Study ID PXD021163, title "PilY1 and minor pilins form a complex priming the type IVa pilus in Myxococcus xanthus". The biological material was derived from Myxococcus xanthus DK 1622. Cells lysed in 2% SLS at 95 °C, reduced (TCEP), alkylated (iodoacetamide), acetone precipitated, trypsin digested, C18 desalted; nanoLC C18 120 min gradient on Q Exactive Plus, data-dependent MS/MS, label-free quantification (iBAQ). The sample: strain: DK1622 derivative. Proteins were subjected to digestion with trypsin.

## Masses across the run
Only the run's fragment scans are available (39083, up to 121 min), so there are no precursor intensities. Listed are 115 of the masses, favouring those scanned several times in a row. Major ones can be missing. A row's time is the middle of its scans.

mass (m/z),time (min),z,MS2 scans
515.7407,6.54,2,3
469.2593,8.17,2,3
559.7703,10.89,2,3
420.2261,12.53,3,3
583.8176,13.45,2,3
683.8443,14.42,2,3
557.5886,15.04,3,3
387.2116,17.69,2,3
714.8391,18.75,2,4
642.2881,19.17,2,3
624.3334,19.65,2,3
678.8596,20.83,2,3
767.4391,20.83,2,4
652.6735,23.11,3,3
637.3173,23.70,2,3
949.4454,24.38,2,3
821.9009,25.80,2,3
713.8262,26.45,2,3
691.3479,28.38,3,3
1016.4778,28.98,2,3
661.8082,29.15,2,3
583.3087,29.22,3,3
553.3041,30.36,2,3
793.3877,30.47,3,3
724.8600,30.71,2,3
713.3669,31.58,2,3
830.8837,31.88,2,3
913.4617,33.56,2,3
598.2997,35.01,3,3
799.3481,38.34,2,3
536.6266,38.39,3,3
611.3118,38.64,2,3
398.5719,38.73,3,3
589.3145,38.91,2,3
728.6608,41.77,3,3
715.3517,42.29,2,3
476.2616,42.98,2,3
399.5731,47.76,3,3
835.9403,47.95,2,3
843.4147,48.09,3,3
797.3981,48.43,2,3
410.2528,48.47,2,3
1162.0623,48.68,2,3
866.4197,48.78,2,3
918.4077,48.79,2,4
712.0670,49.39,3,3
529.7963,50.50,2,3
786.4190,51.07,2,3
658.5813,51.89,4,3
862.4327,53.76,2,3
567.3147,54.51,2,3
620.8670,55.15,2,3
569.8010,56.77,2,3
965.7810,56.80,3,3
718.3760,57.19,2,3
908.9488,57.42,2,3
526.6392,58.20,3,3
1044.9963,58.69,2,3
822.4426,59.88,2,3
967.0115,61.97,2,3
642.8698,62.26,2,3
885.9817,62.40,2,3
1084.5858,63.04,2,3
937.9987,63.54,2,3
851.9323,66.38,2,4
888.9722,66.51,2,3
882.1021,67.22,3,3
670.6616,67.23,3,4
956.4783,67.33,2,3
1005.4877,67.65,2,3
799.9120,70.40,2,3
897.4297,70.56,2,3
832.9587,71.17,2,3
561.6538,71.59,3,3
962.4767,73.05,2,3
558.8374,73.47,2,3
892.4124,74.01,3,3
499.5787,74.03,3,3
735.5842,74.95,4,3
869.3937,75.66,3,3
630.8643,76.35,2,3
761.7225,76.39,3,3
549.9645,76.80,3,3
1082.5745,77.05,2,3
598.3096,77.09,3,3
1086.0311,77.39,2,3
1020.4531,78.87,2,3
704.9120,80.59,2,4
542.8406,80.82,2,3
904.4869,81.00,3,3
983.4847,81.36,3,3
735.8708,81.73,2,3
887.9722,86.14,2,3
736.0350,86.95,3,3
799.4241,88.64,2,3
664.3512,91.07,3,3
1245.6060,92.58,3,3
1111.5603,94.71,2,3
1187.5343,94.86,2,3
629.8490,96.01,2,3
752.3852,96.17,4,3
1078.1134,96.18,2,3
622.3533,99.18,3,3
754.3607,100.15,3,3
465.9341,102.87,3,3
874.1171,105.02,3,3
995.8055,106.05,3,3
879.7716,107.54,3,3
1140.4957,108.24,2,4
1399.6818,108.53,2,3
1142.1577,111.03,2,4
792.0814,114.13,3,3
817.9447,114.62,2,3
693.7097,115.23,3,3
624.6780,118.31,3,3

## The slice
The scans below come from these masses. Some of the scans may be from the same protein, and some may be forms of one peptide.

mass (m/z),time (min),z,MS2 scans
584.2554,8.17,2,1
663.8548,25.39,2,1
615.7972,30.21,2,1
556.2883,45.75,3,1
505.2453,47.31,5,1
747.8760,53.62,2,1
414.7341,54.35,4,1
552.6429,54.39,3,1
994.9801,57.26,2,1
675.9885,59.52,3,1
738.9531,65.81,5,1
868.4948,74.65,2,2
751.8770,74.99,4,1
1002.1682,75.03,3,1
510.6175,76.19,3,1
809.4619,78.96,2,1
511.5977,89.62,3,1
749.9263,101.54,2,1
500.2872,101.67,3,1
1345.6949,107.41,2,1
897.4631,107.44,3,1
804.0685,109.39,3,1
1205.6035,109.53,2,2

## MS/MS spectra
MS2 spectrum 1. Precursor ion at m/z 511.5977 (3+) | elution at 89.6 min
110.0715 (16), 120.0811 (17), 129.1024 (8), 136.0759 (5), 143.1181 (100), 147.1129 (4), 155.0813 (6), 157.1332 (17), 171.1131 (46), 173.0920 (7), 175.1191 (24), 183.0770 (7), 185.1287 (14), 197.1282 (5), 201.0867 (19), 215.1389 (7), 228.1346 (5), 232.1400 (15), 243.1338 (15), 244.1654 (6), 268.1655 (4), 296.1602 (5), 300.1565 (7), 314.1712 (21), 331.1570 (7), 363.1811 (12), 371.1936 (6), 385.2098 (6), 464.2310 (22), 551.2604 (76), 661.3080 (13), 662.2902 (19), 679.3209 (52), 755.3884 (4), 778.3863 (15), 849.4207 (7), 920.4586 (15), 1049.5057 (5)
Peptide candidates: {"GLEALEAAVQSTMGR": "near certain"}
Source protein: Maleylacetoacetate isomerase (maiA, Q1CYQ1)
Fragment ions: 143.1181 a2 | 157.1332 int(AL-CO) | 171.1131 b2 | 173.0920 int(EA-CO) | 175.1191 y1 | 183.0770 int(EA-H2O) | 185.1287 int(AL) | 201.0867 int(EA) | 215.1389 int(LE-CO) | 228.1346 int(VQ) | 232.1400 y2 | 243.1338 int(LE) | 296.1602 int(LEA-H2O) | 300.1565 b3 | 314.1712 int(LEA) | 331.1570 y6-H2O²⁺ | 363.1811 y3 | 371.1936 b4 | 385.2098 int(ALEA) | 464.2310 y4 | 551.2604 y5 | 661.3080 y6-H2O | 662.2902 y6-NH3 | 679.3209 y6 | 755.3884 b8 | 778.3863 y7 | 849.4207 y8 | 920.4586 y9 | 1049.5057 y10

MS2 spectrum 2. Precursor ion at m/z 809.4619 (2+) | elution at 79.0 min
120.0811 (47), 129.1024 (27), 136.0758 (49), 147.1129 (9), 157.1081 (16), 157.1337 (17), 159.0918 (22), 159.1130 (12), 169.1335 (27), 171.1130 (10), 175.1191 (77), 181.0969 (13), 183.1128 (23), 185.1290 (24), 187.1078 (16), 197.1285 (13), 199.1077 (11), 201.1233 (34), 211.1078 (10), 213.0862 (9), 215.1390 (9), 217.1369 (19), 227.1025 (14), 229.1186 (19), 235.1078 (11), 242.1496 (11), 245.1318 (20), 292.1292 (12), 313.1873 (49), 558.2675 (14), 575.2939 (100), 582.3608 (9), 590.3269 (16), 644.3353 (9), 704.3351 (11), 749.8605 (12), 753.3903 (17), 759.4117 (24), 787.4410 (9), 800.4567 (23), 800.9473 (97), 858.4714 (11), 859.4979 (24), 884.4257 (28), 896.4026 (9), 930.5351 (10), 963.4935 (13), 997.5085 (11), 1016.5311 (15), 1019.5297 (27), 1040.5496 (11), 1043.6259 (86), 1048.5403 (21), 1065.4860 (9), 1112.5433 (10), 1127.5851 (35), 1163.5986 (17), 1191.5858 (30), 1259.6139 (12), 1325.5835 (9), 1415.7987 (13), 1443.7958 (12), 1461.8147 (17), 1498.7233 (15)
Peptide candidates: {"RFGVDLAPYPTLLR": "very likely"}
Source protein: Maleylacetoacetate isomerase (maiA, Q1CYQ1)
Fragment ions: 120.0811 immonium F | 136.0758 immonium Y | 157.1081 y1-H2O | 157.1337 int(LA-CO) | 171.1130 int(PT-CO) | 175.1191 y1 | 181.0969 int(PT-H2O) | 185.1290 int(LA) | 197.1285 int(TL-H2O) | 199.1077 int(PT) | 201.1233 int(DL-CO) | 215.1390 int(TL) | 229.1186 int(DL) | 558.2675 b5-NH3 | 575.2939 b5 | 582.3608 y5-NH3 | 759.4117 b7 | 800.4567 p-H2O²⁺ | 800.9473 p-NH3²⁺ | 859.4979 y7 | 930.5351 y8 | 1019.5297 b9 | 1043.6259 y9 | 1415.7987 a13 | 1443.7958 b13 | 1461.8147 y13

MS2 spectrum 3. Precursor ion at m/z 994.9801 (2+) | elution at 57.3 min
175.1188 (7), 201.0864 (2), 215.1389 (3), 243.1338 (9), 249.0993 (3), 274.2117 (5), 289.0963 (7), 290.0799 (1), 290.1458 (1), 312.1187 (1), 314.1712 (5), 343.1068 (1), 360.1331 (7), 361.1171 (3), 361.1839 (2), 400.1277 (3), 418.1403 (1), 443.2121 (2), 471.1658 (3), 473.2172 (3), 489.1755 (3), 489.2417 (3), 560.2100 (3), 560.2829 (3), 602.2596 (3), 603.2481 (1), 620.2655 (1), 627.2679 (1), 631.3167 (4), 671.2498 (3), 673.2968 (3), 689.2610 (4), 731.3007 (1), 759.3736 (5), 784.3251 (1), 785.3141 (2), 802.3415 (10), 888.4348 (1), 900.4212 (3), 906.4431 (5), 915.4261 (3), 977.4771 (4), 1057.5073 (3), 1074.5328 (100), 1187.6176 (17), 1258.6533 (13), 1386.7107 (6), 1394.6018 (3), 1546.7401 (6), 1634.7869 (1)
Peptide candidates: {"IEAEC[Carbamidomethyl]QALPAFQAAQADR": "near certain"}
Source protein: Maleylacetoacetate isomerase (maiA, Q1CYQ1)
Fragment ions: 175.1188 y1 | 201.0864 int(EA) | 215.1389 a2 | 243.1338 b2 | 289.0963 int(C[Carbamidomethyl]Q) | 290.0799 int(EC[Carbamidomethyl]) | 290.1458 y2 | 314.1712 b3 | 343.1068 int(AEC[Carbamidomethyl]-H2O) | 360.1331 int(C[Carbamidomethyl]QA) | 361.1171 int(AEC[Carbamidomethyl]) | 361.1839 y3 | 400.1277 int(EC[Carbamidomethyl]Q-H2O) | 418.1403 int(EC[Carbamidomethyl]Q) | 443.2121 b4 | 473.2172 int(C[Carbamidomethyl]QAL) | 489.1755 int(AEC[Carbamidomethyl]Q) | 489.2417 y4 | 560.2829 y5 | 603.2481 b5 | 631.3167 y6 | 731.3007 b6 | 759.3736 y7 | 784.3251 b7-H2O | 785.3141 b7-NH3 | 802.3415 b7 | 888.4348 y8-H2O | 906.4431 y8 | 915.4261 b8 | 977.4771 y9 | 1057.5073 y10-NH3 | 1074.5328 y10 | 1187.6176 y11 | 1258.6533 y12 | 1386.7107 y13 | 1546.7401 y14

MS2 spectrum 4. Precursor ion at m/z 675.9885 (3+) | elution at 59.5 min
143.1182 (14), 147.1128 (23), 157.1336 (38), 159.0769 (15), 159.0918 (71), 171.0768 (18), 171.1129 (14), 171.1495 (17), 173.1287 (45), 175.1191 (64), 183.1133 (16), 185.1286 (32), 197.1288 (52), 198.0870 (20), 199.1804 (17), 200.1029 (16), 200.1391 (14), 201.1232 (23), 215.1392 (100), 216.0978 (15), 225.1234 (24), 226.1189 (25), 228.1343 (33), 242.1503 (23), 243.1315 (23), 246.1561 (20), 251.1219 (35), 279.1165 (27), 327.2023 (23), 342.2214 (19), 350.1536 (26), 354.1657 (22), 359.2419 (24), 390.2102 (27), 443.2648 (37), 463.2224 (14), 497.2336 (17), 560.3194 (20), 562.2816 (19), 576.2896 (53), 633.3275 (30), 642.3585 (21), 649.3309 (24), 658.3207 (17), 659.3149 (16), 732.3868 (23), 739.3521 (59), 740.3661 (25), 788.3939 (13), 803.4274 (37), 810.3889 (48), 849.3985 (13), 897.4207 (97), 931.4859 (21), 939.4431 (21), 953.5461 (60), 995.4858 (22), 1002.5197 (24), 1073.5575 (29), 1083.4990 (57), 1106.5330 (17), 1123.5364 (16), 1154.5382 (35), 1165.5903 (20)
Peptide candidates: {"QSLNADDKAWSAYWNTR": "near certain"}
Source protein: Maleylacetoacetate isomerase (maiA, Q1CYQ1)
Fragment ions: 159.0918 immonium W | 175.1191 y1 | 198.0870 b2-H2O | 216.0978 b2 | 390.2102 y3 | 463.2224 b9-H2O²⁺ | 497.2336 b5-NH3 | 576.2896 y4 | 739.3521 y5 | 810.3889 y6 | 897.4207 y7 | 1083.4990 y8 | 1154.5382 y9
Probably co-isolated: MFAAQAVLDTER/2 at m/z 676.34, with 279.1165 b2 | 350.1536 b3 | 732.3868 y6 | 803.4274 y7 | 931.4859 y8 | 1002.5197 y9 | 1073.5575 y10

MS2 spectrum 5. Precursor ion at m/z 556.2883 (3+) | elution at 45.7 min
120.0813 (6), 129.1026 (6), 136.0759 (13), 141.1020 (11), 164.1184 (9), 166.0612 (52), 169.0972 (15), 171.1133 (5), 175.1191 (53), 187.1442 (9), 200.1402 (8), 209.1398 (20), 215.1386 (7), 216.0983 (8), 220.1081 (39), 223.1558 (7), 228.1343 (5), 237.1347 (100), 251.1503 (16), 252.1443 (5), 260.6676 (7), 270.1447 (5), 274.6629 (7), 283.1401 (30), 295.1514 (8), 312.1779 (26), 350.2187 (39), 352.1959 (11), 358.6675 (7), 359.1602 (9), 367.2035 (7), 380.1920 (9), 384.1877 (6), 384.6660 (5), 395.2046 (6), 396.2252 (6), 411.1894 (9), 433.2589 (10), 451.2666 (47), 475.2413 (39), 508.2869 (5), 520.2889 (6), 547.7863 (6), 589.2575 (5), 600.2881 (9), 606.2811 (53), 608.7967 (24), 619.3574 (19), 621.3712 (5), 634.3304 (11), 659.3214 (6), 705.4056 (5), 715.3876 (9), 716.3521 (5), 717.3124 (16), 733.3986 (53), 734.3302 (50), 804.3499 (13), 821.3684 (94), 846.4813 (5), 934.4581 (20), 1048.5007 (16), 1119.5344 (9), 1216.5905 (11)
Peptide candidates: {"VHLTPANLSQMYHR": "near certain"}
Source protein: N-succinylarginine dihydrolase (astB, Q1DDF6)
Fragment ions: 136.0759 immonium Y | 141.1020 int(PA-CO) | 169.0972 int(PA) | 175.1191 y1 | 187.1442 int(LT-CO) | 200.1402 int(NL-CO) | 209.1398 a2 | 215.1386 int(LT) | 216.0983 int(SQ) | 223.1558 int(HL-CO) | 228.1343 int(NL) | 237.1347 b2 | 251.1503 int(HL) | 270.1447 int(TPA) | 274.6629 b5²⁺ | 283.1401 int(PAN) | 295.1514 y2-NH3 | 312.1779 y2 | 350.2187 b3 | 352.1959 int(HLT) | 359.1602 y5-NH3²⁺ | 367.2035 b7²⁺ | 384.1877 int(TPAN) | 396.2252 int(PANL) | 411.1894 y6²⁺ | 433.2589 b4-H2O | 451.2666 b4 | 475.2413 y3 | 589.2575 y4-NH3 | 600.2881 y10-NH3²⁺ | 606.2811 y4 | 608.7967 y10²⁺ | 619.3574 b6 | 659.3214 y11²⁺ | 705.4056 a7 | 715.3876 b7-H2O | 717.3124 y5-NH3 | 733.3986 b7 | 804.3499 y6-NH3 | 821.3684 y6 | 846.4813 b8 | 934.4581 y7 | 1048.5007 y8 | 1119.5344 y9 | 1216.5905 y10

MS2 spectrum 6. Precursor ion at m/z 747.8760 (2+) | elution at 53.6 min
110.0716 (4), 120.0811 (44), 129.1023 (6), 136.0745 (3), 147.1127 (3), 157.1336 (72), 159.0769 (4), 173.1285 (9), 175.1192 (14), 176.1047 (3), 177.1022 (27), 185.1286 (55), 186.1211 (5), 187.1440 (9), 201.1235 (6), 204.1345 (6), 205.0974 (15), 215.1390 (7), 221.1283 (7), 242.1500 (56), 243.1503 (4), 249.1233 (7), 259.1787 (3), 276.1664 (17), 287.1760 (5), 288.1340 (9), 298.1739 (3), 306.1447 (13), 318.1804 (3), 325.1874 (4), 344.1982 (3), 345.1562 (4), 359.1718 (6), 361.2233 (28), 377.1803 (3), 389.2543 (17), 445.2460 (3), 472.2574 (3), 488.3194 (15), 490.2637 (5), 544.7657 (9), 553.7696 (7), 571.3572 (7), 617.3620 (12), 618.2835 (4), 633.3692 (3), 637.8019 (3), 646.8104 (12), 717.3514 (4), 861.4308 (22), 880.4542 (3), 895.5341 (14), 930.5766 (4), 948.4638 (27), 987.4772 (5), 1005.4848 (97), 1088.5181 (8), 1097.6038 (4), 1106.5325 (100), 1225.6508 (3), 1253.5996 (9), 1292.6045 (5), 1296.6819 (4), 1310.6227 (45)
Peptide candidates: {"ALGFTGSDEEVITR": "near certain"}
Source protein: N-succinylarginine dihydrolase (astB, Q1DDF6)
Fragment ions: 120.0811 immonium F | 157.1336 a2 | 159.0769 int(TG) | 175.1192 y1 | 177.1022 int(GF-CO) | 185.1286 b2 | 187.1440 int(IT-CO) | 205.0974 int(GF) | 215.1390 int(IT) | 221.1283 int(FT-CO) | 242.1500 b3 | 249.1233 int(FT) | 276.1664 y2 | 288.1340 int(GFT-H2O) | 306.1447 int(GFT) | 318.1804 int(LGF) | 389.2543 y3 | 472.2574 b5-H2O | 488.3194 y4 | 490.2637 b5 | 544.7657 y10-H2O²⁺ | 553.7696 y10²⁺ | 617.3620 y5 | 646.8104 y12-H2O²⁺ | 861.4308 y7 | 948.4638 y8 | 987.4772 y9-H2O | 1005.4848 y9 | 1088.5181 y10-H2O | 1106.5325 y10 | 1253.5996 y11 | 1292.6045 y12-H2O | 1310.6227 y12

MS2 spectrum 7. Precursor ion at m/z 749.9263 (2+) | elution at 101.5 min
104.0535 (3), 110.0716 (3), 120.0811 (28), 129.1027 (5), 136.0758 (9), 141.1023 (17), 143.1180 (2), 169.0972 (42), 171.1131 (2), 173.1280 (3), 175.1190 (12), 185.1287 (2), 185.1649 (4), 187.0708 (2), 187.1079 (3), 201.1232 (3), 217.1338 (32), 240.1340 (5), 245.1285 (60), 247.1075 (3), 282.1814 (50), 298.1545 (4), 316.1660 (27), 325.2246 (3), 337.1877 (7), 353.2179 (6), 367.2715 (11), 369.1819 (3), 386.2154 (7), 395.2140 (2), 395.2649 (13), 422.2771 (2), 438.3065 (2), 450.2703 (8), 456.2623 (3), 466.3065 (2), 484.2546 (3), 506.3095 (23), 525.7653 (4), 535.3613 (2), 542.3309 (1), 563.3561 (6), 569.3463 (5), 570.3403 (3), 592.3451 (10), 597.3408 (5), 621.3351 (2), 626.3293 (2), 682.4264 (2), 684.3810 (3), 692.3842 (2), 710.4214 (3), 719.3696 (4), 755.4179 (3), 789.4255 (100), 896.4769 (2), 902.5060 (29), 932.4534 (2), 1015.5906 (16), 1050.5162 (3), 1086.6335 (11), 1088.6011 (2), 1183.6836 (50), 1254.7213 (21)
Peptide candidates: {"FPAPALLPADAFLR": "near certain"}
Source protein: Maleylacetoacetate isomerase (maiA, Q1CYQ1)
Fragment ions: 120.0811 immonium F | 141.1023 int(PA-CO) | 169.0972 int(PA) | 175.1190 y1 | 185.1287 int(AL) | 187.0708 int(AD) | 217.1338 a2 | 240.1340 int(APA) | 245.1285 b2 | 282.1814 int(PAL) | 298.1545 b3-H2O | 316.1660 b3 | 337.1877 int(PAPA) | 353.2179 int(APAL) | 386.2154 y7-H2O²⁺ | 395.2140 y7²⁺ | 395.2649 int(PALL) | 450.2703 int(PAPAL) | 456.2623 a5 | 484.2546 b5 | 506.3095 y4 | 563.3561 int(PAPALL) | 569.3463 a6 | 592.3451 y11²⁺ | 597.3408 b6 | 621.3351 y5 | 682.4264 a7 | 710.4214 b7 | 789.4255 y7 | 902.5060 y8 | 1015.5906 y9 | 1086.6335 y10 | 1183.6836 y11 | 1254.7213 y12

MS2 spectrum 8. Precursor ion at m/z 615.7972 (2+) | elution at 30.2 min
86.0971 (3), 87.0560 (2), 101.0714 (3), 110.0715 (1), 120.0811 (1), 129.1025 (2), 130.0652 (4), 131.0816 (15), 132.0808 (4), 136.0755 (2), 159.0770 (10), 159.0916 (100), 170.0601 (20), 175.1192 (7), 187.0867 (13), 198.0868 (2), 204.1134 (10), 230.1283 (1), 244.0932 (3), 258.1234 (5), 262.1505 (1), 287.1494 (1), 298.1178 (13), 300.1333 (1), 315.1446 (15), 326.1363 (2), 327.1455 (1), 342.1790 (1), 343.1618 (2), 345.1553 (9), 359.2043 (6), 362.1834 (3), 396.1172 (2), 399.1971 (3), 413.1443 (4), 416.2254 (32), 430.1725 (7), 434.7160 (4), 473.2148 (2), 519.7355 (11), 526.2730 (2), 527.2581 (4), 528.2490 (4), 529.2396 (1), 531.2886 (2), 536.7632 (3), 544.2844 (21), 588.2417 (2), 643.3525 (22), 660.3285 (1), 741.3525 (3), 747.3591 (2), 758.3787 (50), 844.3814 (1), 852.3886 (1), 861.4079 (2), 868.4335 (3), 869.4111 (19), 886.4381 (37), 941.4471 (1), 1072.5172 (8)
Peptide candidates: {"SAWQDVQGPSR": "near certain"}
Source protein: N-succinylarginine dihydrolase (astB, Q1DDF6)
Fragment ions: 101.0714 immonium Q | 131.0816 a2 | 159.0770 b2 | 159.0916 immonium W | 175.1192 y1 | 230.1283 int(AW-CO) | 244.0932 int(QD) | 258.1234 int(AW) | 262.1505 y2 | 287.1494 int(WQ-CO) | 315.1446 int(WQ) | 327.1455 b3-H2O | 342.1790 y3-NH3 | 343.1618 int(QDV) | 345.1553 b3 | 359.2043 y3 | 399.1971 y4-NH3 | 416.2254 y4 | 430.1725 int(WQD) | 434.7160 y8-H2O²⁺ | 473.2148 b4 | 526.2730 y5-H2O | 527.2581 y5-NH3 | 528.2490 y9-NH3²⁺ | 529.2396 int(WQDV) | 536.7632 y9²⁺ | 544.2844 y5 | 588.2417 b5 | 643.3525 y6 | 741.3525 y7-NH3 | 758.3787 y7 | 868.4335 y8-H2O | 869.4111 y8-NH3 | 886.4381 y8 | 1072.5172 y9

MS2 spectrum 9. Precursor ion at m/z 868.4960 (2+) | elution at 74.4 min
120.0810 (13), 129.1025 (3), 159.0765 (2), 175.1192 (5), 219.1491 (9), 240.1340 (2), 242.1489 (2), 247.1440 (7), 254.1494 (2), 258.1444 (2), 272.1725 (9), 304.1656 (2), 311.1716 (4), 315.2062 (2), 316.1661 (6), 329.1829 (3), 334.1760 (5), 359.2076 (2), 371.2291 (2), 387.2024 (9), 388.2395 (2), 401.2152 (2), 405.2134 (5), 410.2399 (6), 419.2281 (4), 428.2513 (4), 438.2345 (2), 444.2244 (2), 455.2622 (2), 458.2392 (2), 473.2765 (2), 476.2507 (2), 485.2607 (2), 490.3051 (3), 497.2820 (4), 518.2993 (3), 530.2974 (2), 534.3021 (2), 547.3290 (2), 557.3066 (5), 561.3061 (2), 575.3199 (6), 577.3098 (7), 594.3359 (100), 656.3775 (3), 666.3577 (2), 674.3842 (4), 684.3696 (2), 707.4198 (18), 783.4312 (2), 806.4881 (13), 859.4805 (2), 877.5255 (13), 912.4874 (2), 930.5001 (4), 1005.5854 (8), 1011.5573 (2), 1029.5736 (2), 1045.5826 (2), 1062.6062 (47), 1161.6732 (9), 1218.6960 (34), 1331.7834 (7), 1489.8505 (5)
Peptide candidates: {"FVSALGVGQAVLPPQPR": "near certain"}
Source protein: N-succinylarginine dihydrolase (astB, Q1DDF6)
Fragment ions: 120.0810 immonium F | 159.0765 int(SA) | 175.1192 y1 | 219.1491 a2 | 240.1340 int(VSA-H2O) | 242.1489 int(ALG) | 247.1440 b2 | 258.1444 int(VSA) | 272.1725 y2 | 316.1661 b3-H2O | 329.1829 int(SALG) | 334.1760 b3 | 371.2291 int(VSAL) | 387.2024 b4-H2O | 405.2134 b4 | 490.3051 a5 | 497.2820 y4 | 518.2993 b5 | 557.3066 b6-H2O | 575.3199 b6 | 577.3098 y5-NH3 | 594.3359 y5 | 656.3775 b7-H2O | 674.3842 b7 | 707.4198 y6 | 806.4881 y7 | 877.5255 y8 | 912.4874 b10-H2O | 930.5001 b10 | 1005.5854 y9 | 1011.5573 b11-H2O | 1029.5736 b11 | 1045.5826 y10-NH3 | 1062.6062 y10 | 1161.6732 y11 | 1218.6960 y12 | 1331.7834 y13 | 1489.8505 y15

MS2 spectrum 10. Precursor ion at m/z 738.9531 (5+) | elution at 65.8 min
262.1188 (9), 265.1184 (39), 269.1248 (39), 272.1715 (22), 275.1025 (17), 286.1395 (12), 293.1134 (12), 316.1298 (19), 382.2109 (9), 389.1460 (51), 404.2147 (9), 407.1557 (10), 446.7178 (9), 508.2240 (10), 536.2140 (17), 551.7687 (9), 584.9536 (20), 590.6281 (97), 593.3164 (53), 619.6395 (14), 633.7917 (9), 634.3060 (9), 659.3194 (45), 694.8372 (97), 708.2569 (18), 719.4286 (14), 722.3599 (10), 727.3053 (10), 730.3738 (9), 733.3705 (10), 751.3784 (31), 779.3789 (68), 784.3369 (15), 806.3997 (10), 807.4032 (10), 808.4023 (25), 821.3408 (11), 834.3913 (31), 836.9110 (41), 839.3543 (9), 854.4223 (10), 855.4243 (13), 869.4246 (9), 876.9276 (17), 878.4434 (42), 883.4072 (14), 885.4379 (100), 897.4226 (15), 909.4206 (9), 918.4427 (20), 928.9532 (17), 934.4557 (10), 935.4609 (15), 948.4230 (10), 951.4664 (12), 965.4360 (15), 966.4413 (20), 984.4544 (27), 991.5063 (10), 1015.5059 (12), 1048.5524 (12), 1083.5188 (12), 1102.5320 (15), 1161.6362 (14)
Peptide candidates: {"EYNFDGLVGPTHNYGGLSPGNLASQSHVGEPSHPR": "near certain"}
Source protein: N-succinylarginine dihydrolase (astB, Q1DDF6)
Fragment ions: 262.1188 int(NF) | 265.1184 a2 | 269.1248 int(PGN) | 272.1715 y2 | 275.1025 b2-H2O | 286.1395 int(DGL) | 293.1134 b2 | 382.2109 int(PGNL) | 389.1460 b3-H2O | 407.1557 b3 | 536.2140 b4-H2O | 551.7687 y10²⁺ | 590.6281 y17³⁺ | 593.3164 y5 | 619.6395 y18³⁺ | 659.3194 y12²⁺ | 694.8372 y13²⁺ | 708.2569 b6-H2O | 722.3599 y6 | 751.3784 y14²⁺ | 779.3789 y7 | 808.4023 y15²⁺ | 821.3408 b7-H2O | 836.9110 y16²⁺ | 839.3543 b7 | 876.9276 y17-NH3²⁺ | 878.4434 y8 | 885.4379 y17²⁺ | 918.4427 y27³⁺ | 928.9532 y18²⁺ | 951.4664 y28³⁺ | 1015.5059 y9 | 1102.5320 y10

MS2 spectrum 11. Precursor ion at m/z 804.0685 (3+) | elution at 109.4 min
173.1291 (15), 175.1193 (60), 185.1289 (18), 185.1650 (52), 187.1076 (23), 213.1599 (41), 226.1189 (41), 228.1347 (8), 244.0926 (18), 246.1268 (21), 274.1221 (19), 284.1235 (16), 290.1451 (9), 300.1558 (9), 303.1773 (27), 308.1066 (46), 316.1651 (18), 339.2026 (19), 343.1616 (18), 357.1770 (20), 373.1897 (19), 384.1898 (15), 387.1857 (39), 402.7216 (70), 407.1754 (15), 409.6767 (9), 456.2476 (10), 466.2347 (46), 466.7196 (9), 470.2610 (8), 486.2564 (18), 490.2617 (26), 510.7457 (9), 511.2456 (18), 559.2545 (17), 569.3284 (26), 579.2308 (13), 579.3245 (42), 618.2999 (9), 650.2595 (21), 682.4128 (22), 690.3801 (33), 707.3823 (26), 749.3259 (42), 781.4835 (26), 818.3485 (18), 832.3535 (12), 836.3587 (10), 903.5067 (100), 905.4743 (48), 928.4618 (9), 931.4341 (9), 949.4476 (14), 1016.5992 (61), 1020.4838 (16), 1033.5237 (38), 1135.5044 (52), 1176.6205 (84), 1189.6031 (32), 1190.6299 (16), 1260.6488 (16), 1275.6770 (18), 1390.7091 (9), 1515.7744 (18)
Peptide candidates: {"FC[Carbamidomethyl]VGDAVSLADVC[Carbamidomethyl]LVPQLYGAR": "near certain"}
Source protein: Maleylacetoacetate isomerase (maiA, Q1CYQ1)
Fragment ions: 175.1193 y1 | 185.1289 int(LA) | 185.1650 int(LV-CO) | 187.1076 int(VS) | 213.1599 int(LV) | 226.1189 int(PQ) | 244.0926 int(GDA) | 246.1268 int(C[Carbamidomethyl]L-CO) | 274.1221 int(C[Carbamidomethyl]L) | 300.1558 int(LAD) | 303.1773 y3 | 308.1066 b2 | 339.2026 int(PQL) | 343.1616 int(VGDA) | 373.1897 int(VC[Carbamidomethyl]L) | 387.1857 int(SLAD) | 402.7216 y7²⁺ | 407.1754 b3 | 466.2347 y4 | 579.2308 b5 | 579.3245 y5 | 650.2595 b6 | 707.3823 y6 | 749.3259 b7 | 818.3485 b8-H2O | 836.3587 b8 | 903.5067 y8 | 931.4341 b9-H2O | 949.4476 b9 | 1016.5992 y9 | 1020.4838 b10 | 1135.5044 b11 | 1176.6205 y10 | 1275.6770 y11 | 1390.7091 y12

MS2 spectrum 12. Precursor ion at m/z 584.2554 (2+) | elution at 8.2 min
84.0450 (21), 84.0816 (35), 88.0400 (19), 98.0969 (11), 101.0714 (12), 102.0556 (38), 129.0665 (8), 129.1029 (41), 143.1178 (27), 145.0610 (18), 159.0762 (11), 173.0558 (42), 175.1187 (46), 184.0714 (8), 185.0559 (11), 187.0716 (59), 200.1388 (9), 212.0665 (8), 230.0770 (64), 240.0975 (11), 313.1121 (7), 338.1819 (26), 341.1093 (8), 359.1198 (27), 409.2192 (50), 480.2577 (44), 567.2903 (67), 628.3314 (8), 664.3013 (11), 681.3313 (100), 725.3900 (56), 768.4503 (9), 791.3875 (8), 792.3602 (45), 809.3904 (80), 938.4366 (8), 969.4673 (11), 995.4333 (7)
Peptide candidates: {"DGGEQNSAAYR": "near certain"}
Source protein: Maleylacetoacetate isomerase (maiA, Q1CYQ1)
Fragment ions: 84.0450 immonium E-H2O | 88.0400 a1 | 101.0714 immonium Q | 102.0556 immonium E | 145.0610 a2 | 159.0762 int(SA) | 173.0558 b2 | 175.1187 y1 | 187.0716 int(GE) | 212.0665 b3-H2O | 230.0770 b3 | 338.1819 y2 | 341.1093 b4-H2O | 359.1198 b4 | 409.2192 y3 | 480.2577 y4 | 567.2903 y5 | 664.3013 y6-NH3 | 681.3313 y6 | 791.3875 y7-H2O | 792.3602 y7-NH3 | 809.3904 y7 | 938.4366 y8

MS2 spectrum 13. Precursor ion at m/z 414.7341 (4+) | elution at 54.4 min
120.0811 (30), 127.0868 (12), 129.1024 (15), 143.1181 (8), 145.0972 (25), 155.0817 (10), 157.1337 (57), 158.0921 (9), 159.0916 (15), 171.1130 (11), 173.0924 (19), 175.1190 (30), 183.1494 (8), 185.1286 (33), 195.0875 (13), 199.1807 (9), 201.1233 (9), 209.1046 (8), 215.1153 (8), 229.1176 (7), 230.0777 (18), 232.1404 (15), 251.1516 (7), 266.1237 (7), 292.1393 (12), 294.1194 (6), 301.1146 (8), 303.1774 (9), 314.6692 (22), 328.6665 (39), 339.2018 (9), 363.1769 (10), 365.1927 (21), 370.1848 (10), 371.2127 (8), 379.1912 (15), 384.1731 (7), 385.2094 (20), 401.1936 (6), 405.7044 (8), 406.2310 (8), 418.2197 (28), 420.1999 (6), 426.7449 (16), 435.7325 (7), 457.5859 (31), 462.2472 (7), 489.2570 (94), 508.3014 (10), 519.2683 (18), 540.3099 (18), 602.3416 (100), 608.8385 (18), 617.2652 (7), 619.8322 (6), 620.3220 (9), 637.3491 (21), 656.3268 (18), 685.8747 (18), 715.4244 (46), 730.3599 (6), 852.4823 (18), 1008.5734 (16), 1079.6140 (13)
Peptide candidates: {"LATPGHAGVHLLAWGR": "near certain"}
Source protein: N-succinylarginine dihydrolase (astB, Q1DDF6)
Fragment ions: 127.0868 int(PG-CO) | 145.0972 int(AT-CO) | 155.0817 int(PG) | 157.1337 a2 | 158.0921 y1-NH3 | 159.0916 immonium W | 173.0924 int(AT) | 175.1190 y1 | 185.1286 b2 | 195.0875 int(GH) | 209.1046 int(HA) | 215.1153 y2-NH3 | 232.1404 y2 | 251.1516 int(HL) | 266.1237 int(GHA) | 292.1393 int(PGH) | 363.1769 int(PGHA) | 365.1927 int(HAGV) | 401.1936 y3-NH3 | 406.2310 y11³⁺ | 418.2197 y3 | 420.1999 int(PGHAG) | 426.7449 y7²⁺ | 457.5859 y13³⁺ | 462.2472 b10-H2O²⁺ | 489.2570 y4 | 519.2683 int(PGHAGV) | 540.3099 y10²⁺ | 602.3416 y5 | 608.8385 y11²⁺ | 637.3491 y12²⁺ | 685.8747 y13²⁺ | 715.4244 y6 | 852.4823 y7 | 1008.5734 y9 | 1079.6140 y10

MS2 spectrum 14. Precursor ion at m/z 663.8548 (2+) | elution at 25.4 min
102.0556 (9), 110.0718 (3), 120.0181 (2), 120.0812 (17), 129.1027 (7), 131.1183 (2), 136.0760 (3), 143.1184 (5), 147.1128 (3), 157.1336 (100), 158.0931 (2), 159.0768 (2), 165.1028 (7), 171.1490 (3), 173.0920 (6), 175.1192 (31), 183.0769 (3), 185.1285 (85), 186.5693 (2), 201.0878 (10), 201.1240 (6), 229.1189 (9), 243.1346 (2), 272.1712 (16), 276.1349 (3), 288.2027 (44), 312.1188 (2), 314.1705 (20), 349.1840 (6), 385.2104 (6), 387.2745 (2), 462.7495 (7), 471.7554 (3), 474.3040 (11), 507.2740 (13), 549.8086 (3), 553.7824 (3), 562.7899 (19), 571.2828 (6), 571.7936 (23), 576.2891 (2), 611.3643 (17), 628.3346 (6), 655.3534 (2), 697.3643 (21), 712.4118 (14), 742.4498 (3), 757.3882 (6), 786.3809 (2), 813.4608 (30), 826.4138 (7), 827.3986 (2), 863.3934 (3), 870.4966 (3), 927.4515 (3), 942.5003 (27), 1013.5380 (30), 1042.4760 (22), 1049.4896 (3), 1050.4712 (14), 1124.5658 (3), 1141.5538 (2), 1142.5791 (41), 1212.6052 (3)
Peptide candidates: {"AIEAETTHSVLR": "near certain"}
Source protein: N-succinylarginine dihydrolase (astB, Q1DDF6)
Fragment ions: 102.0556 immonium E | 110.0718 immonium H | 157.1336 a2 | 158.0931 y1-NH3 | 173.0920 int(EA-CO) | 175.1192 y1 | 183.0769 int(EA-H2O) | 185.1285 b2 | 201.0878 int(EA) | 243.1346 int(IE) | 288.2027 y2 | 314.1705 b3 | 385.2104 b4 | 387.2745 y3 | 462.7495 y8-H2O²⁺ | 471.7554 y8²⁺ | 474.3040 y4 | 507.2740 y9²⁺ | 562.7899 y10-H2O²⁺ | 571.7936 y10²⁺ | 611.3643 y5 | 628.3346 y11²⁺ | 712.4118 y6 | 813.4608 y7 | 942.5003 y8 | 1013.5380 y9 | 1124.5658 y10-H2O | 1142.5791 y10

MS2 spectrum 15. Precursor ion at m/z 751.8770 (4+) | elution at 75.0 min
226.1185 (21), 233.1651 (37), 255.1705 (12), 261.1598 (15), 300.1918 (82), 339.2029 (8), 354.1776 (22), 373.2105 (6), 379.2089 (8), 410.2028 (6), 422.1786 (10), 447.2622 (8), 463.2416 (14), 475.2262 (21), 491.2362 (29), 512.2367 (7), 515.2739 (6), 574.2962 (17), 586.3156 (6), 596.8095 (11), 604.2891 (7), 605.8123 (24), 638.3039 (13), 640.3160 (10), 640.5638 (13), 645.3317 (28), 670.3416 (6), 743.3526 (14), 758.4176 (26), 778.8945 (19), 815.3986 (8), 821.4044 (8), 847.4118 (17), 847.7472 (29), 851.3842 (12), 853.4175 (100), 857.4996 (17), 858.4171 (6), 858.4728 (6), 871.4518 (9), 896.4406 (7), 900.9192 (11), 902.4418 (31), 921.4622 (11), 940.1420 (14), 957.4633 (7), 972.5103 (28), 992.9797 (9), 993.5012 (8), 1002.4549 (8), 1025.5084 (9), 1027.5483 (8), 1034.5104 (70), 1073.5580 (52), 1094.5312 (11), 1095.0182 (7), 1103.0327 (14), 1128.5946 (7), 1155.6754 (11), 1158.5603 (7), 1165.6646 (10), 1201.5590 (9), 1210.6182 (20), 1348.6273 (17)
Peptide candidates: {"SVLFPQQHPEGIDAGAFHTDVLAVGNER": "near certain"}
Source protein: N-succinylarginine dihydrolase (astB, Q1DDF6)
Fragment ions: 226.1185 int(PQ) | 233.1651 int(LF-CO) | 261.1598 int(LF) | 300.1918 b3 | 354.1776 int(PQQ) | 447.2622 b4 | 475.2262 y4 | 491.2362 int(PQQH) | 512.2367 int(PEGID) | 574.2962 y5 | 596.8095 y11-H2O²⁺ | 605.8123 y11²⁺ | 645.3317 y6 | 670.3416 y12-H2O²⁺ | 758.4176 y7 | 778.8945 y15²⁺ | 815.3986 b16-H2O²⁺ | 853.4175 y24³⁺ | 902.4418 y25³⁺ | 921.4622 y18²⁺ | 940.1420 y26³⁺ | 957.4633 b18-H2O²⁺ | 972.5103 y9 | 1025.5084 y20-H2O²⁺ | 1034.5104 y20²⁺ | 1073.5580 y10 | 1094.5312 y21-NH3²⁺ | 1103.0327 y21²⁺ | 1158.5603 y22-NH3²⁺ | 1210.6182 y11

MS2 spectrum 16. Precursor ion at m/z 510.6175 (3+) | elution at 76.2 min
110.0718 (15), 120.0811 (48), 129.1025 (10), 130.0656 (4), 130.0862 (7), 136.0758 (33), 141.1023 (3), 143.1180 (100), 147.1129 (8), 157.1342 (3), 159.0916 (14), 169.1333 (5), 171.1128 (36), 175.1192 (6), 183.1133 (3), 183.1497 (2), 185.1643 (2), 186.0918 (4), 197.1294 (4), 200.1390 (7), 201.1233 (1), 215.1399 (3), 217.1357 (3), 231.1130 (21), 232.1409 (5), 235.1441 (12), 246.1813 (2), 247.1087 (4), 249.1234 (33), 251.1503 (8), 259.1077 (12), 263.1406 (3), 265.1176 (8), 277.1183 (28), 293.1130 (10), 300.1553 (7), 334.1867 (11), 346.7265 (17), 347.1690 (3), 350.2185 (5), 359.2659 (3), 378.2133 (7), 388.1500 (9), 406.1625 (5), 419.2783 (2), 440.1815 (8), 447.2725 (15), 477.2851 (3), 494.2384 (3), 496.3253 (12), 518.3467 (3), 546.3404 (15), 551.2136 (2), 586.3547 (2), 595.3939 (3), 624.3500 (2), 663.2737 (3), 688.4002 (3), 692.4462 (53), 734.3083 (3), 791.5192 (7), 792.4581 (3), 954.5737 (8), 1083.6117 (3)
Peptide candidates: {"GLEFEYVPVHLVK": "near certain"}
Source protein: Maleylacetoacetate isomerase (maiA, Q1CYQ1)
Fragment ions: 110.0718 immonium H | 120.0811 immonium F | 129.1025 y1-H2O | 130.0862 y1-NH3 | 136.0758 immonium Y | 143.1180 a2 | 147.1129 y1 | 169.1333 int(VP-CO) | 171.1128 b2 | 197.1294 int(VP) | 235.1441 int(YV-CO) | 246.1813 y2 | 249.1234 int(EF-CO) | 251.1503 int(HL) | 259.1077 int(EF-H2O) | 263.1406 int(YV) | 265.1176 int(EY-CO) | 277.1183 int(EF) | 293.1130 int(EY) | 300.1553 b3 | 334.1867 int(PVH) | 346.7265 y6²⁺ | 350.2185 int(VHL) | 359.2659 y3 | 388.1500 int(EFE-H2O) | 406.1625 int(EFE) | 440.1815 int(FEY) | 447.2725 int(PVHL) | 496.3253 y4 | 546.3404 int(PVHLV) | 595.3939 y5 | 692.4462 y6 | 791.5192 y7 | 954.5737 y8 | 1083.6117 y9

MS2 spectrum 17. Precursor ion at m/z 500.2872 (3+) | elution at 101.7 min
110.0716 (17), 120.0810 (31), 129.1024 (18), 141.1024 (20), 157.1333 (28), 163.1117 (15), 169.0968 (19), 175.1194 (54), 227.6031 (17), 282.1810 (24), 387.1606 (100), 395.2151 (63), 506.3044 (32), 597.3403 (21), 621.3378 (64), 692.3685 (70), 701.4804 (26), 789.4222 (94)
Same neutral mass as scan 7, in a different charge state and at about the same time. Recurring here: scan 7's b6, y1, y4, y5, y7 and y7²⁺.
Peptide candidates: {"FPAPALLPADAFLR": "very likely"}
Source protein: Maleylacetoacetate isomerase (maiA, Q1CYQ1)
Fragment ions: 120.0810 immonium F | 141.1024 int(PA-CO) | 169.0968 int(PA) | 175.1194 y1 | 282.1810 int(PAL) | 395.2151 y7²⁺ | 506.3044 y4 | 597.3403 b6 | 621.3378 y5 | 692.3685 y6 | 789.4222 y7

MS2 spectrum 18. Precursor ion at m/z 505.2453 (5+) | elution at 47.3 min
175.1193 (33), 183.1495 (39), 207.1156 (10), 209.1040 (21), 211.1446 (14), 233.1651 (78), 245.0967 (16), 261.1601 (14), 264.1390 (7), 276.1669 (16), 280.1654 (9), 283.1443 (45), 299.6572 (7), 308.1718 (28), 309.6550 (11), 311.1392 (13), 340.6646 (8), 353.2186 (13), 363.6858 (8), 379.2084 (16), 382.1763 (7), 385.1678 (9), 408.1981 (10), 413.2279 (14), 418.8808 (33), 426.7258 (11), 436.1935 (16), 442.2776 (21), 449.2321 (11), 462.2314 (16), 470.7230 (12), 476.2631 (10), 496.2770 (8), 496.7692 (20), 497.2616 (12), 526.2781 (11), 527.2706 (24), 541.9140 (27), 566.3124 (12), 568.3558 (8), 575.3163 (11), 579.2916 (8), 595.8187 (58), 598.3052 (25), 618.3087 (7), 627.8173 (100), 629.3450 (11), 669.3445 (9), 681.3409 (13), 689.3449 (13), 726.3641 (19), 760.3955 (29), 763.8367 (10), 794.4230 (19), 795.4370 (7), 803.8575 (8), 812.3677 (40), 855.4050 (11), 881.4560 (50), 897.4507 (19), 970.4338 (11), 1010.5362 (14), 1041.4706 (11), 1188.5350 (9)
Peptide candidates: {"YFAVHAPLPGSGHFADEGAANHTR": "near certain"}
Source protein: N-succinylarginine dihydrolase (astB, Q1DDF6)
Fragment ions: 175.1193 y1 | 207.1156 y3²⁺ | 264.1390 y4²⁺ | 276.1669 y2 | 283.1443 a2 | 299.6572 y5²⁺ | 308.1718 int(AVH) | 309.6550 b5²⁺ | 311.1392 b2 | 363.6858 y7²⁺ | 379.2084 int(AVHA) | 382.1763 b3 | 413.2279 y3 | 436.1935 int(PGSGH) | 527.2706 y4 | 541.9140 y16³⁺ | 598.3052 y5 | 618.3087 b5 | 669.3445 y6 | 689.3449 b6 | 726.3641 y7 | 763.8367 y15²⁺ | 803.8575 y16-NH3²⁺ | 812.3677 y16²⁺ | 855.4050 y8 | 970.4338 y9 | 1041.4706 y10 | 1188.5350 y11
Probably co-isolated: KSLDIFMR/2 at m/z 505.28, with 566.3124 y4 | 681.3409 y5 | 794.4230 y6 | 881.4560 y7

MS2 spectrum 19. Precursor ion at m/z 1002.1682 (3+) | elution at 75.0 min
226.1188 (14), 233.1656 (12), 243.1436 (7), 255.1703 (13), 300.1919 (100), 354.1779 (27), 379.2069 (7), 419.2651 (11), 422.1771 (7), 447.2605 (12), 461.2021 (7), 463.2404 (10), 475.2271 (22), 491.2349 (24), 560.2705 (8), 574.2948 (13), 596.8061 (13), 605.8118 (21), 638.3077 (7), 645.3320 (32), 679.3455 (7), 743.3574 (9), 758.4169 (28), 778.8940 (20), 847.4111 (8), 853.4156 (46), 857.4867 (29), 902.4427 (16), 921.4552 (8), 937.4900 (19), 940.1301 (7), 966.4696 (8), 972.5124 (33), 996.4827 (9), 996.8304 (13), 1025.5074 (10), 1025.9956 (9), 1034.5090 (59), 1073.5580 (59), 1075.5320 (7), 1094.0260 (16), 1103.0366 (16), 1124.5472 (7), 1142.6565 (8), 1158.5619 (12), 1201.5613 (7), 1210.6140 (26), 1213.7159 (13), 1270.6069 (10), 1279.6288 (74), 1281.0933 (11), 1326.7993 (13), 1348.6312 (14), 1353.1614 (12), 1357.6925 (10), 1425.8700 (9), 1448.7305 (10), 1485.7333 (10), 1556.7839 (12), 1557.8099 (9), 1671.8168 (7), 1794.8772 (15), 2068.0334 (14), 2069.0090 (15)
The same neutral mass as scan 15, in a different charge state and at about the same time. Shared peaks include scan 15's y11, y11²⁺, y15²⁺, y18²⁺, y20²⁺, y21²⁺, y25³⁺ and y26³⁺.
Peptide candidates: {"SVLFPQQHPEGIDAGAFHTDVLAVGNER": "near certain"}
Source protein: N-succinylarginine dihydrolase (astB, Q1DDF6)
Fragment ions: 226.1188 int(PQ) | 300.1919 b3 | 354.1779 int(PQQ) | 419.2651 a4 | 447.2605 b4 | 475.2271 y4 | 491.2349 int(PQQH) | 574.2948 y5 | 596.8061 y11-H2O²⁺ | 605.8118 y11²⁺ | 645.3320 y6 | 679.3455 y12²⁺ | 758.4169 y7 | 778.8940 y15²⁺ | 857.4867 y8 | 902.4427 y25³⁺ | 921.4552 y18²⁺ | 937.4900 b8 | 940.1301 y26³⁺ | 966.4696 b18²⁺ | 972.5124 y9 | 996.4827 p-NH3³⁺ | 1025.5074 y20-H2O²⁺ | 1025.9956 y20-NH3²⁺ | 1034.5090 y20²⁺ | 1073.5580 y10 | 1094.0260 y21-H2O²⁺ | 1103.0366 y21²⁺ | 1158.5619 y22-NH3²⁺ | 1210.6140 y11 | 1270.6069 y24-H2O²⁺ | 1279.6288 y24²⁺ | 1353.1614 y25²⁺ | 1357.6925 y12 | 1448.7305 b13 | 1485.7333 y14 | 1556.7839 y15 | 1671.8168 y16 | 1794.8772 b17 | 2068.0334 y20

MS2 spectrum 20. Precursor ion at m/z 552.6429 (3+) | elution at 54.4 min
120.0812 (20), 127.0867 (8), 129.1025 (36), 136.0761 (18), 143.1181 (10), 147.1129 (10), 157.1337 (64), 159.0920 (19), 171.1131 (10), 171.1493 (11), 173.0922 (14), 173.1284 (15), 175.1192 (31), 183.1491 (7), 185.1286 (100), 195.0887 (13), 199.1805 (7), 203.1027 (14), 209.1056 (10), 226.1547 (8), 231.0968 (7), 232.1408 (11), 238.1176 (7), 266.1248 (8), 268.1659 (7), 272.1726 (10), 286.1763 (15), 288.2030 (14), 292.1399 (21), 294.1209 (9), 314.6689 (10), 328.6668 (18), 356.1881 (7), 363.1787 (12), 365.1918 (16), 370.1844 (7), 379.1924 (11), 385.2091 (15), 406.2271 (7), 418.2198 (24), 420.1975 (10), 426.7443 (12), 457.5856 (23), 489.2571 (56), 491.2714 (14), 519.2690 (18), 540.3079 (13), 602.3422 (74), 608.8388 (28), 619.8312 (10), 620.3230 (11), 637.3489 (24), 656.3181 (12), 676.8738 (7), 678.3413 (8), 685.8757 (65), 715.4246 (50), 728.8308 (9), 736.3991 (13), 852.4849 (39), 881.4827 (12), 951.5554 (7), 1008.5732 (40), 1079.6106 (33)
The same neutral mass as scan 13, in a different charge state and at about the same time. The peaks in common include that scan's y7²⁺, y9, y10, y10²⁺, y11²⁺, y12²⁺, y13²⁺ and y13³⁺.
Peptide candidates: {"LATPGHAGVHLLAWGR": "near certain"}
Source protein: N-succinylarginine dihydrolase (astB, Q1DDF6)
Fragment ions: 157.1337 a2 | 159.0920 immonium W | 173.0922 int(AT) | 175.1192 y1 | 185.1286 b2 | 195.0887 int(GH) | 209.1056 int(HA) | 232.1408 y2 | 266.1248 int(GHA) | 268.1659 b3-H2O | 286.1763 b3 | 292.1399 int(PGH) | 363.1787 int(PGHA) | 365.1918 int(HAGV) | 418.2198 y3 | 420.1975 int(PGHAG) | 426.7443 y7²⁺ | 457.5856 y13³⁺ | 489.2571 y4 | 491.2714 y14³⁺ | 519.2690 int(PGHAGV) | 540.3079 y10²⁺ | 602.3422 y5 | 608.8388 y11²⁺ | 637.3489 y12²⁺ | 685.8757 y13²⁺ | 715.4246 y6 | 736.3991 y14²⁺ | 852.4849 y7 | 951.5554 y8 | 1008.5732 y9 | 1079.6106 y10

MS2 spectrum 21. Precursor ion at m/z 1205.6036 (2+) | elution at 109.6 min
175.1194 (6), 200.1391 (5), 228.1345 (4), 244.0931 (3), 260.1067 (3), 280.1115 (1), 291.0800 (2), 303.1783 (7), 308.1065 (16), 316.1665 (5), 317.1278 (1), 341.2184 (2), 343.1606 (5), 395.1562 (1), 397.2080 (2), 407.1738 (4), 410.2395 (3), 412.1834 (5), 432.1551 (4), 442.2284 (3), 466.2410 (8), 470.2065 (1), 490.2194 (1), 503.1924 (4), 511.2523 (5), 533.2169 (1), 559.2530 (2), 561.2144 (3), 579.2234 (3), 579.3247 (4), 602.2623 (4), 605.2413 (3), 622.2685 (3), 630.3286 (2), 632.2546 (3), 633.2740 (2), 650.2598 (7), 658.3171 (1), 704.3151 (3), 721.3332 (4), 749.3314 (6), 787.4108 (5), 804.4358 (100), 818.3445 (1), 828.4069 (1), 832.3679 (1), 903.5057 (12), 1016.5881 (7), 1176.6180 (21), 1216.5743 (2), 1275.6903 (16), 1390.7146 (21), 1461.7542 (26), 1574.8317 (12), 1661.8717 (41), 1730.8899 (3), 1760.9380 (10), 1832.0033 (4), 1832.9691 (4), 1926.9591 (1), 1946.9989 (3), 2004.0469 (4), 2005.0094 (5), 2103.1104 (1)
The same neutral mass as scan 11, in a different charge state and at about the same time. Shared peaks include that scan's y3, y4, y5, y8, y9, y10, y11 and y12.
Peptide candidates: {"FC[Carbamidomethyl]VGDAVSLADVC[Carbamidomethyl]LVPQLYGAR": "near certain"}
Source protein: Maleylacetoacetate isomerase (maiA, Q1CYQ1)
Fragment ions: 175.1194 y1 | 244.0931 int(GDA) | 260.1067 int(C[Carbamidomethyl]V) | 280.1115 a2 | 303.1783 y3 | 308.1065 b2 | 317.1278 int(C[Carbamidomethyl]VG) | 343.1606 int(VGDA) | 407.1738 b3 | 432.1551 int(C[Carbamidomethyl]VGD) | 466.2410 y4 | 561.2144 b5-H2O | 579.2234 b5 | 579.3247 y5 | 622.2685 a6 | 630.3286 int(PQLYGA) | 632.2546 b6-H2O | 650.2598 b6 | 721.3332 a7 | 749.3314 b7 | 787.4108 y7-NH3 | 804.4358 y7 | 818.3445 b8-H2O | 903.5057 y8 | 1016.5881 y9 | 1176.6180 y10 | 1216.5743 b12-H2O | 1275.6903 y11 | 1390.7146 y12 | 1461.7542 y13 | 1574.8317 y14 | 1661.8717 y15 | 1760.9380 y16 | 1926.9591 b18-H2O | 1946.9989 y18

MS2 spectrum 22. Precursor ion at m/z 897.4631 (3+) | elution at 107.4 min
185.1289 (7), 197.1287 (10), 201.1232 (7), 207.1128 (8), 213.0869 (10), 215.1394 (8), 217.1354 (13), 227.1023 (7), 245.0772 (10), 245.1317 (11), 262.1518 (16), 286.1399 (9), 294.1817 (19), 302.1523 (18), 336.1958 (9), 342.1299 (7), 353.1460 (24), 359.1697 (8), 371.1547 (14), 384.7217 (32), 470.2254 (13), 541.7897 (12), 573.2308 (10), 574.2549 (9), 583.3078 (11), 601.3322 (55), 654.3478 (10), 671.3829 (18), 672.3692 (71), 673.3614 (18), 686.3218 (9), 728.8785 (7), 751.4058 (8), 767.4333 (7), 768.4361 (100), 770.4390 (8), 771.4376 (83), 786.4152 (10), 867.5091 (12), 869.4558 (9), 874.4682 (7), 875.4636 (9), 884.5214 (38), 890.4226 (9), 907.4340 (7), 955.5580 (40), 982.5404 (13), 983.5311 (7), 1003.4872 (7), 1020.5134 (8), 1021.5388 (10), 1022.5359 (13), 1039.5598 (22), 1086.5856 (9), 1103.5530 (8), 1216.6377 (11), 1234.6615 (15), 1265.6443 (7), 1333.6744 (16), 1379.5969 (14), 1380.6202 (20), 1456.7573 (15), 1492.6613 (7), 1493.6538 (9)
Peptide candidates: {"AYPFNSQVLTLPDGTMAIVAPIESR": "very likely"}
Source protein: N-succinylarginine dihydrolase (astB, Q1DDF6)
Fragment ions: 185.1289 int(AI) | 197.1287 int(LT-H2O) | 207.1128 a2 | 213.0869 int(PD) | 215.1394 int(LT) | 262.1518 y2 | 359.1697 int(PFN) | 371.1547 int(PDGT) | 573.2308 int(PDGTMA) | 601.3322 y5 | 672.3692 y6 | 728.8785 y14²⁺ | 771.4376 y7 | 884.5214 y8 | 907.4340 b8 | 955.5580 y9 | 1003.4872 b9-NH3 | 1020.5134 b9 | 1103.5530 b10-H2O | 1216.6377 b11-H2O | 1456.7573 y14

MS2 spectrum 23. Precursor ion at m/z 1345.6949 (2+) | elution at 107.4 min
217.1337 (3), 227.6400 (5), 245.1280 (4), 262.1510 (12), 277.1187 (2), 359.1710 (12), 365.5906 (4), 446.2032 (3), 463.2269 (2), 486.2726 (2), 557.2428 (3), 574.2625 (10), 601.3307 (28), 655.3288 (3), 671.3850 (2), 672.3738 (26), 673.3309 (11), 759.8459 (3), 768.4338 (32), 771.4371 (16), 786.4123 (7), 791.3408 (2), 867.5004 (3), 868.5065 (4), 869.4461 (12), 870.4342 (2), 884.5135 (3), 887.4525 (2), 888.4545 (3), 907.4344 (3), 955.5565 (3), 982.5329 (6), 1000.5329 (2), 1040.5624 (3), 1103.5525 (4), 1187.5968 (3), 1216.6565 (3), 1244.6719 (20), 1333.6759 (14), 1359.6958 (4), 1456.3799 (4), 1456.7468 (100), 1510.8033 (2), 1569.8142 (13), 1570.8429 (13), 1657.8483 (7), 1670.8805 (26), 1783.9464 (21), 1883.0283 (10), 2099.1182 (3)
Same neutral mass as scan 22, at another charge and at about the same time. Shared peaks include that scan's b8, y2, y5, y6, y7, y8, y9 and y14.
Peptide candidates: {"AYPFNSQVLTLPDGTMAIVAPIESR": "near certain"}
Source protein: N-succinylarginine dihydrolase (astB, Q1DDF6)
Fragment ions: 245.1280 y2-NH3 | 262.1510 y2 | 359.1710 int(PFN) | 446.2032 int(PFNS) | 486.2726 y4-H2O | 574.2625 int(PFNSQ) | 601.3307 y5 | 672.3738 y6 | 673.3309 int(PFNSQV) | 771.4371 y7 | 791.3408 b7-NH3 | 867.5004 y8-NH3 | 868.5065 y8-NH3 isotope | 884.5135 y8 | 907.4344 b8 | 955.5565 y9 | 1040.5624 y20-H2O²⁺ | 1103.5525 b10-H2O | 1244.6719 y12 | 1359.6958 y13 | 1456.7468 y14 | 1670.8805 y16 | 1883.0283 y18

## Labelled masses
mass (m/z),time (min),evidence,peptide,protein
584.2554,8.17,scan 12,DGGEQNSAAYR,maiA
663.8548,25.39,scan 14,AIEAETTHSVLR,astB
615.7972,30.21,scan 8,SAWQDVQGPSR,astB
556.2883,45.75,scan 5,VHLTPANLSQMYHR,astB
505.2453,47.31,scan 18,YFAVHAPLPGSGHFADEGAANHTR,astB
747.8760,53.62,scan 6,ALGFTGSDEEVITR,astB
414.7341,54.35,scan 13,LATPGHAGVHLLAWGR,astB
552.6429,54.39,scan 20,LATPGHAGVHLLAWGR,astB
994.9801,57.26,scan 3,IEAEC[Carbamidomethyl]QALPAFQAAQADR,maiA
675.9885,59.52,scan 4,QSLNADDKAWSAYWNTR,maiA
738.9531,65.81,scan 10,EYNFDGLVGPTHNYGGLSPGNLASQSHVGEPSHPR,astB
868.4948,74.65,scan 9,FVSALGVGQAVLPPQPR,astB
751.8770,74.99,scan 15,SVLFPQQHPEGIDAGAFHTDVLAVGNER,astB
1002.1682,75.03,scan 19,SVLFPQQHPEGIDAGAFHTDVLAVGNER,astB
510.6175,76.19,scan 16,GLEFEYVPVHLVK,maiA
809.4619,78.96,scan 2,RFGVDLAPYPTLLR,maiA
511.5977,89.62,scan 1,GLEALEAAVQSTMGR,maiA
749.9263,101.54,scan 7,FPAPALLPADAFLR,maiA
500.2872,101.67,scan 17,FPAPALLPADAFLR,maiA
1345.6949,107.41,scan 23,AYPFNSQVLTLPDGTMAIVAPIESR,astB
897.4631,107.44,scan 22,AYPFNSQVLTLPDGTMAIVAPIESR,astB
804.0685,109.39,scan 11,FC[Carbamidomethyl]VGDAVSLADVC[Carbamidomethyl]LVPQLYGAR,maiA
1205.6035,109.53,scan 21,FC[Carbamidomethyl]VGDAVSLADVC[Carbamidomethyl]LVPQLYGAR,maiA

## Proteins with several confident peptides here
- Scans 1, 2, 3, 4, 7, 11, 12, 16, 17 and 21: 8 peptides of Maleylacetoacetate isomerase (maiA, Q1CYQ1). These scans cover residues 26-49, 86-99 and 127-212 of its 219 residues.
- Scans 5, 6, 8, 9, 10, 13, 14, 15, 18, 19, 20, 22 and 23: 10 peptides of N-succinylarginine dihydrolase (astB, Q1DDF6). These scans cover residues 3-37, 49-65, 73-86, 123-148, 156-206, 229-256 and 301-325 of its 440 residues.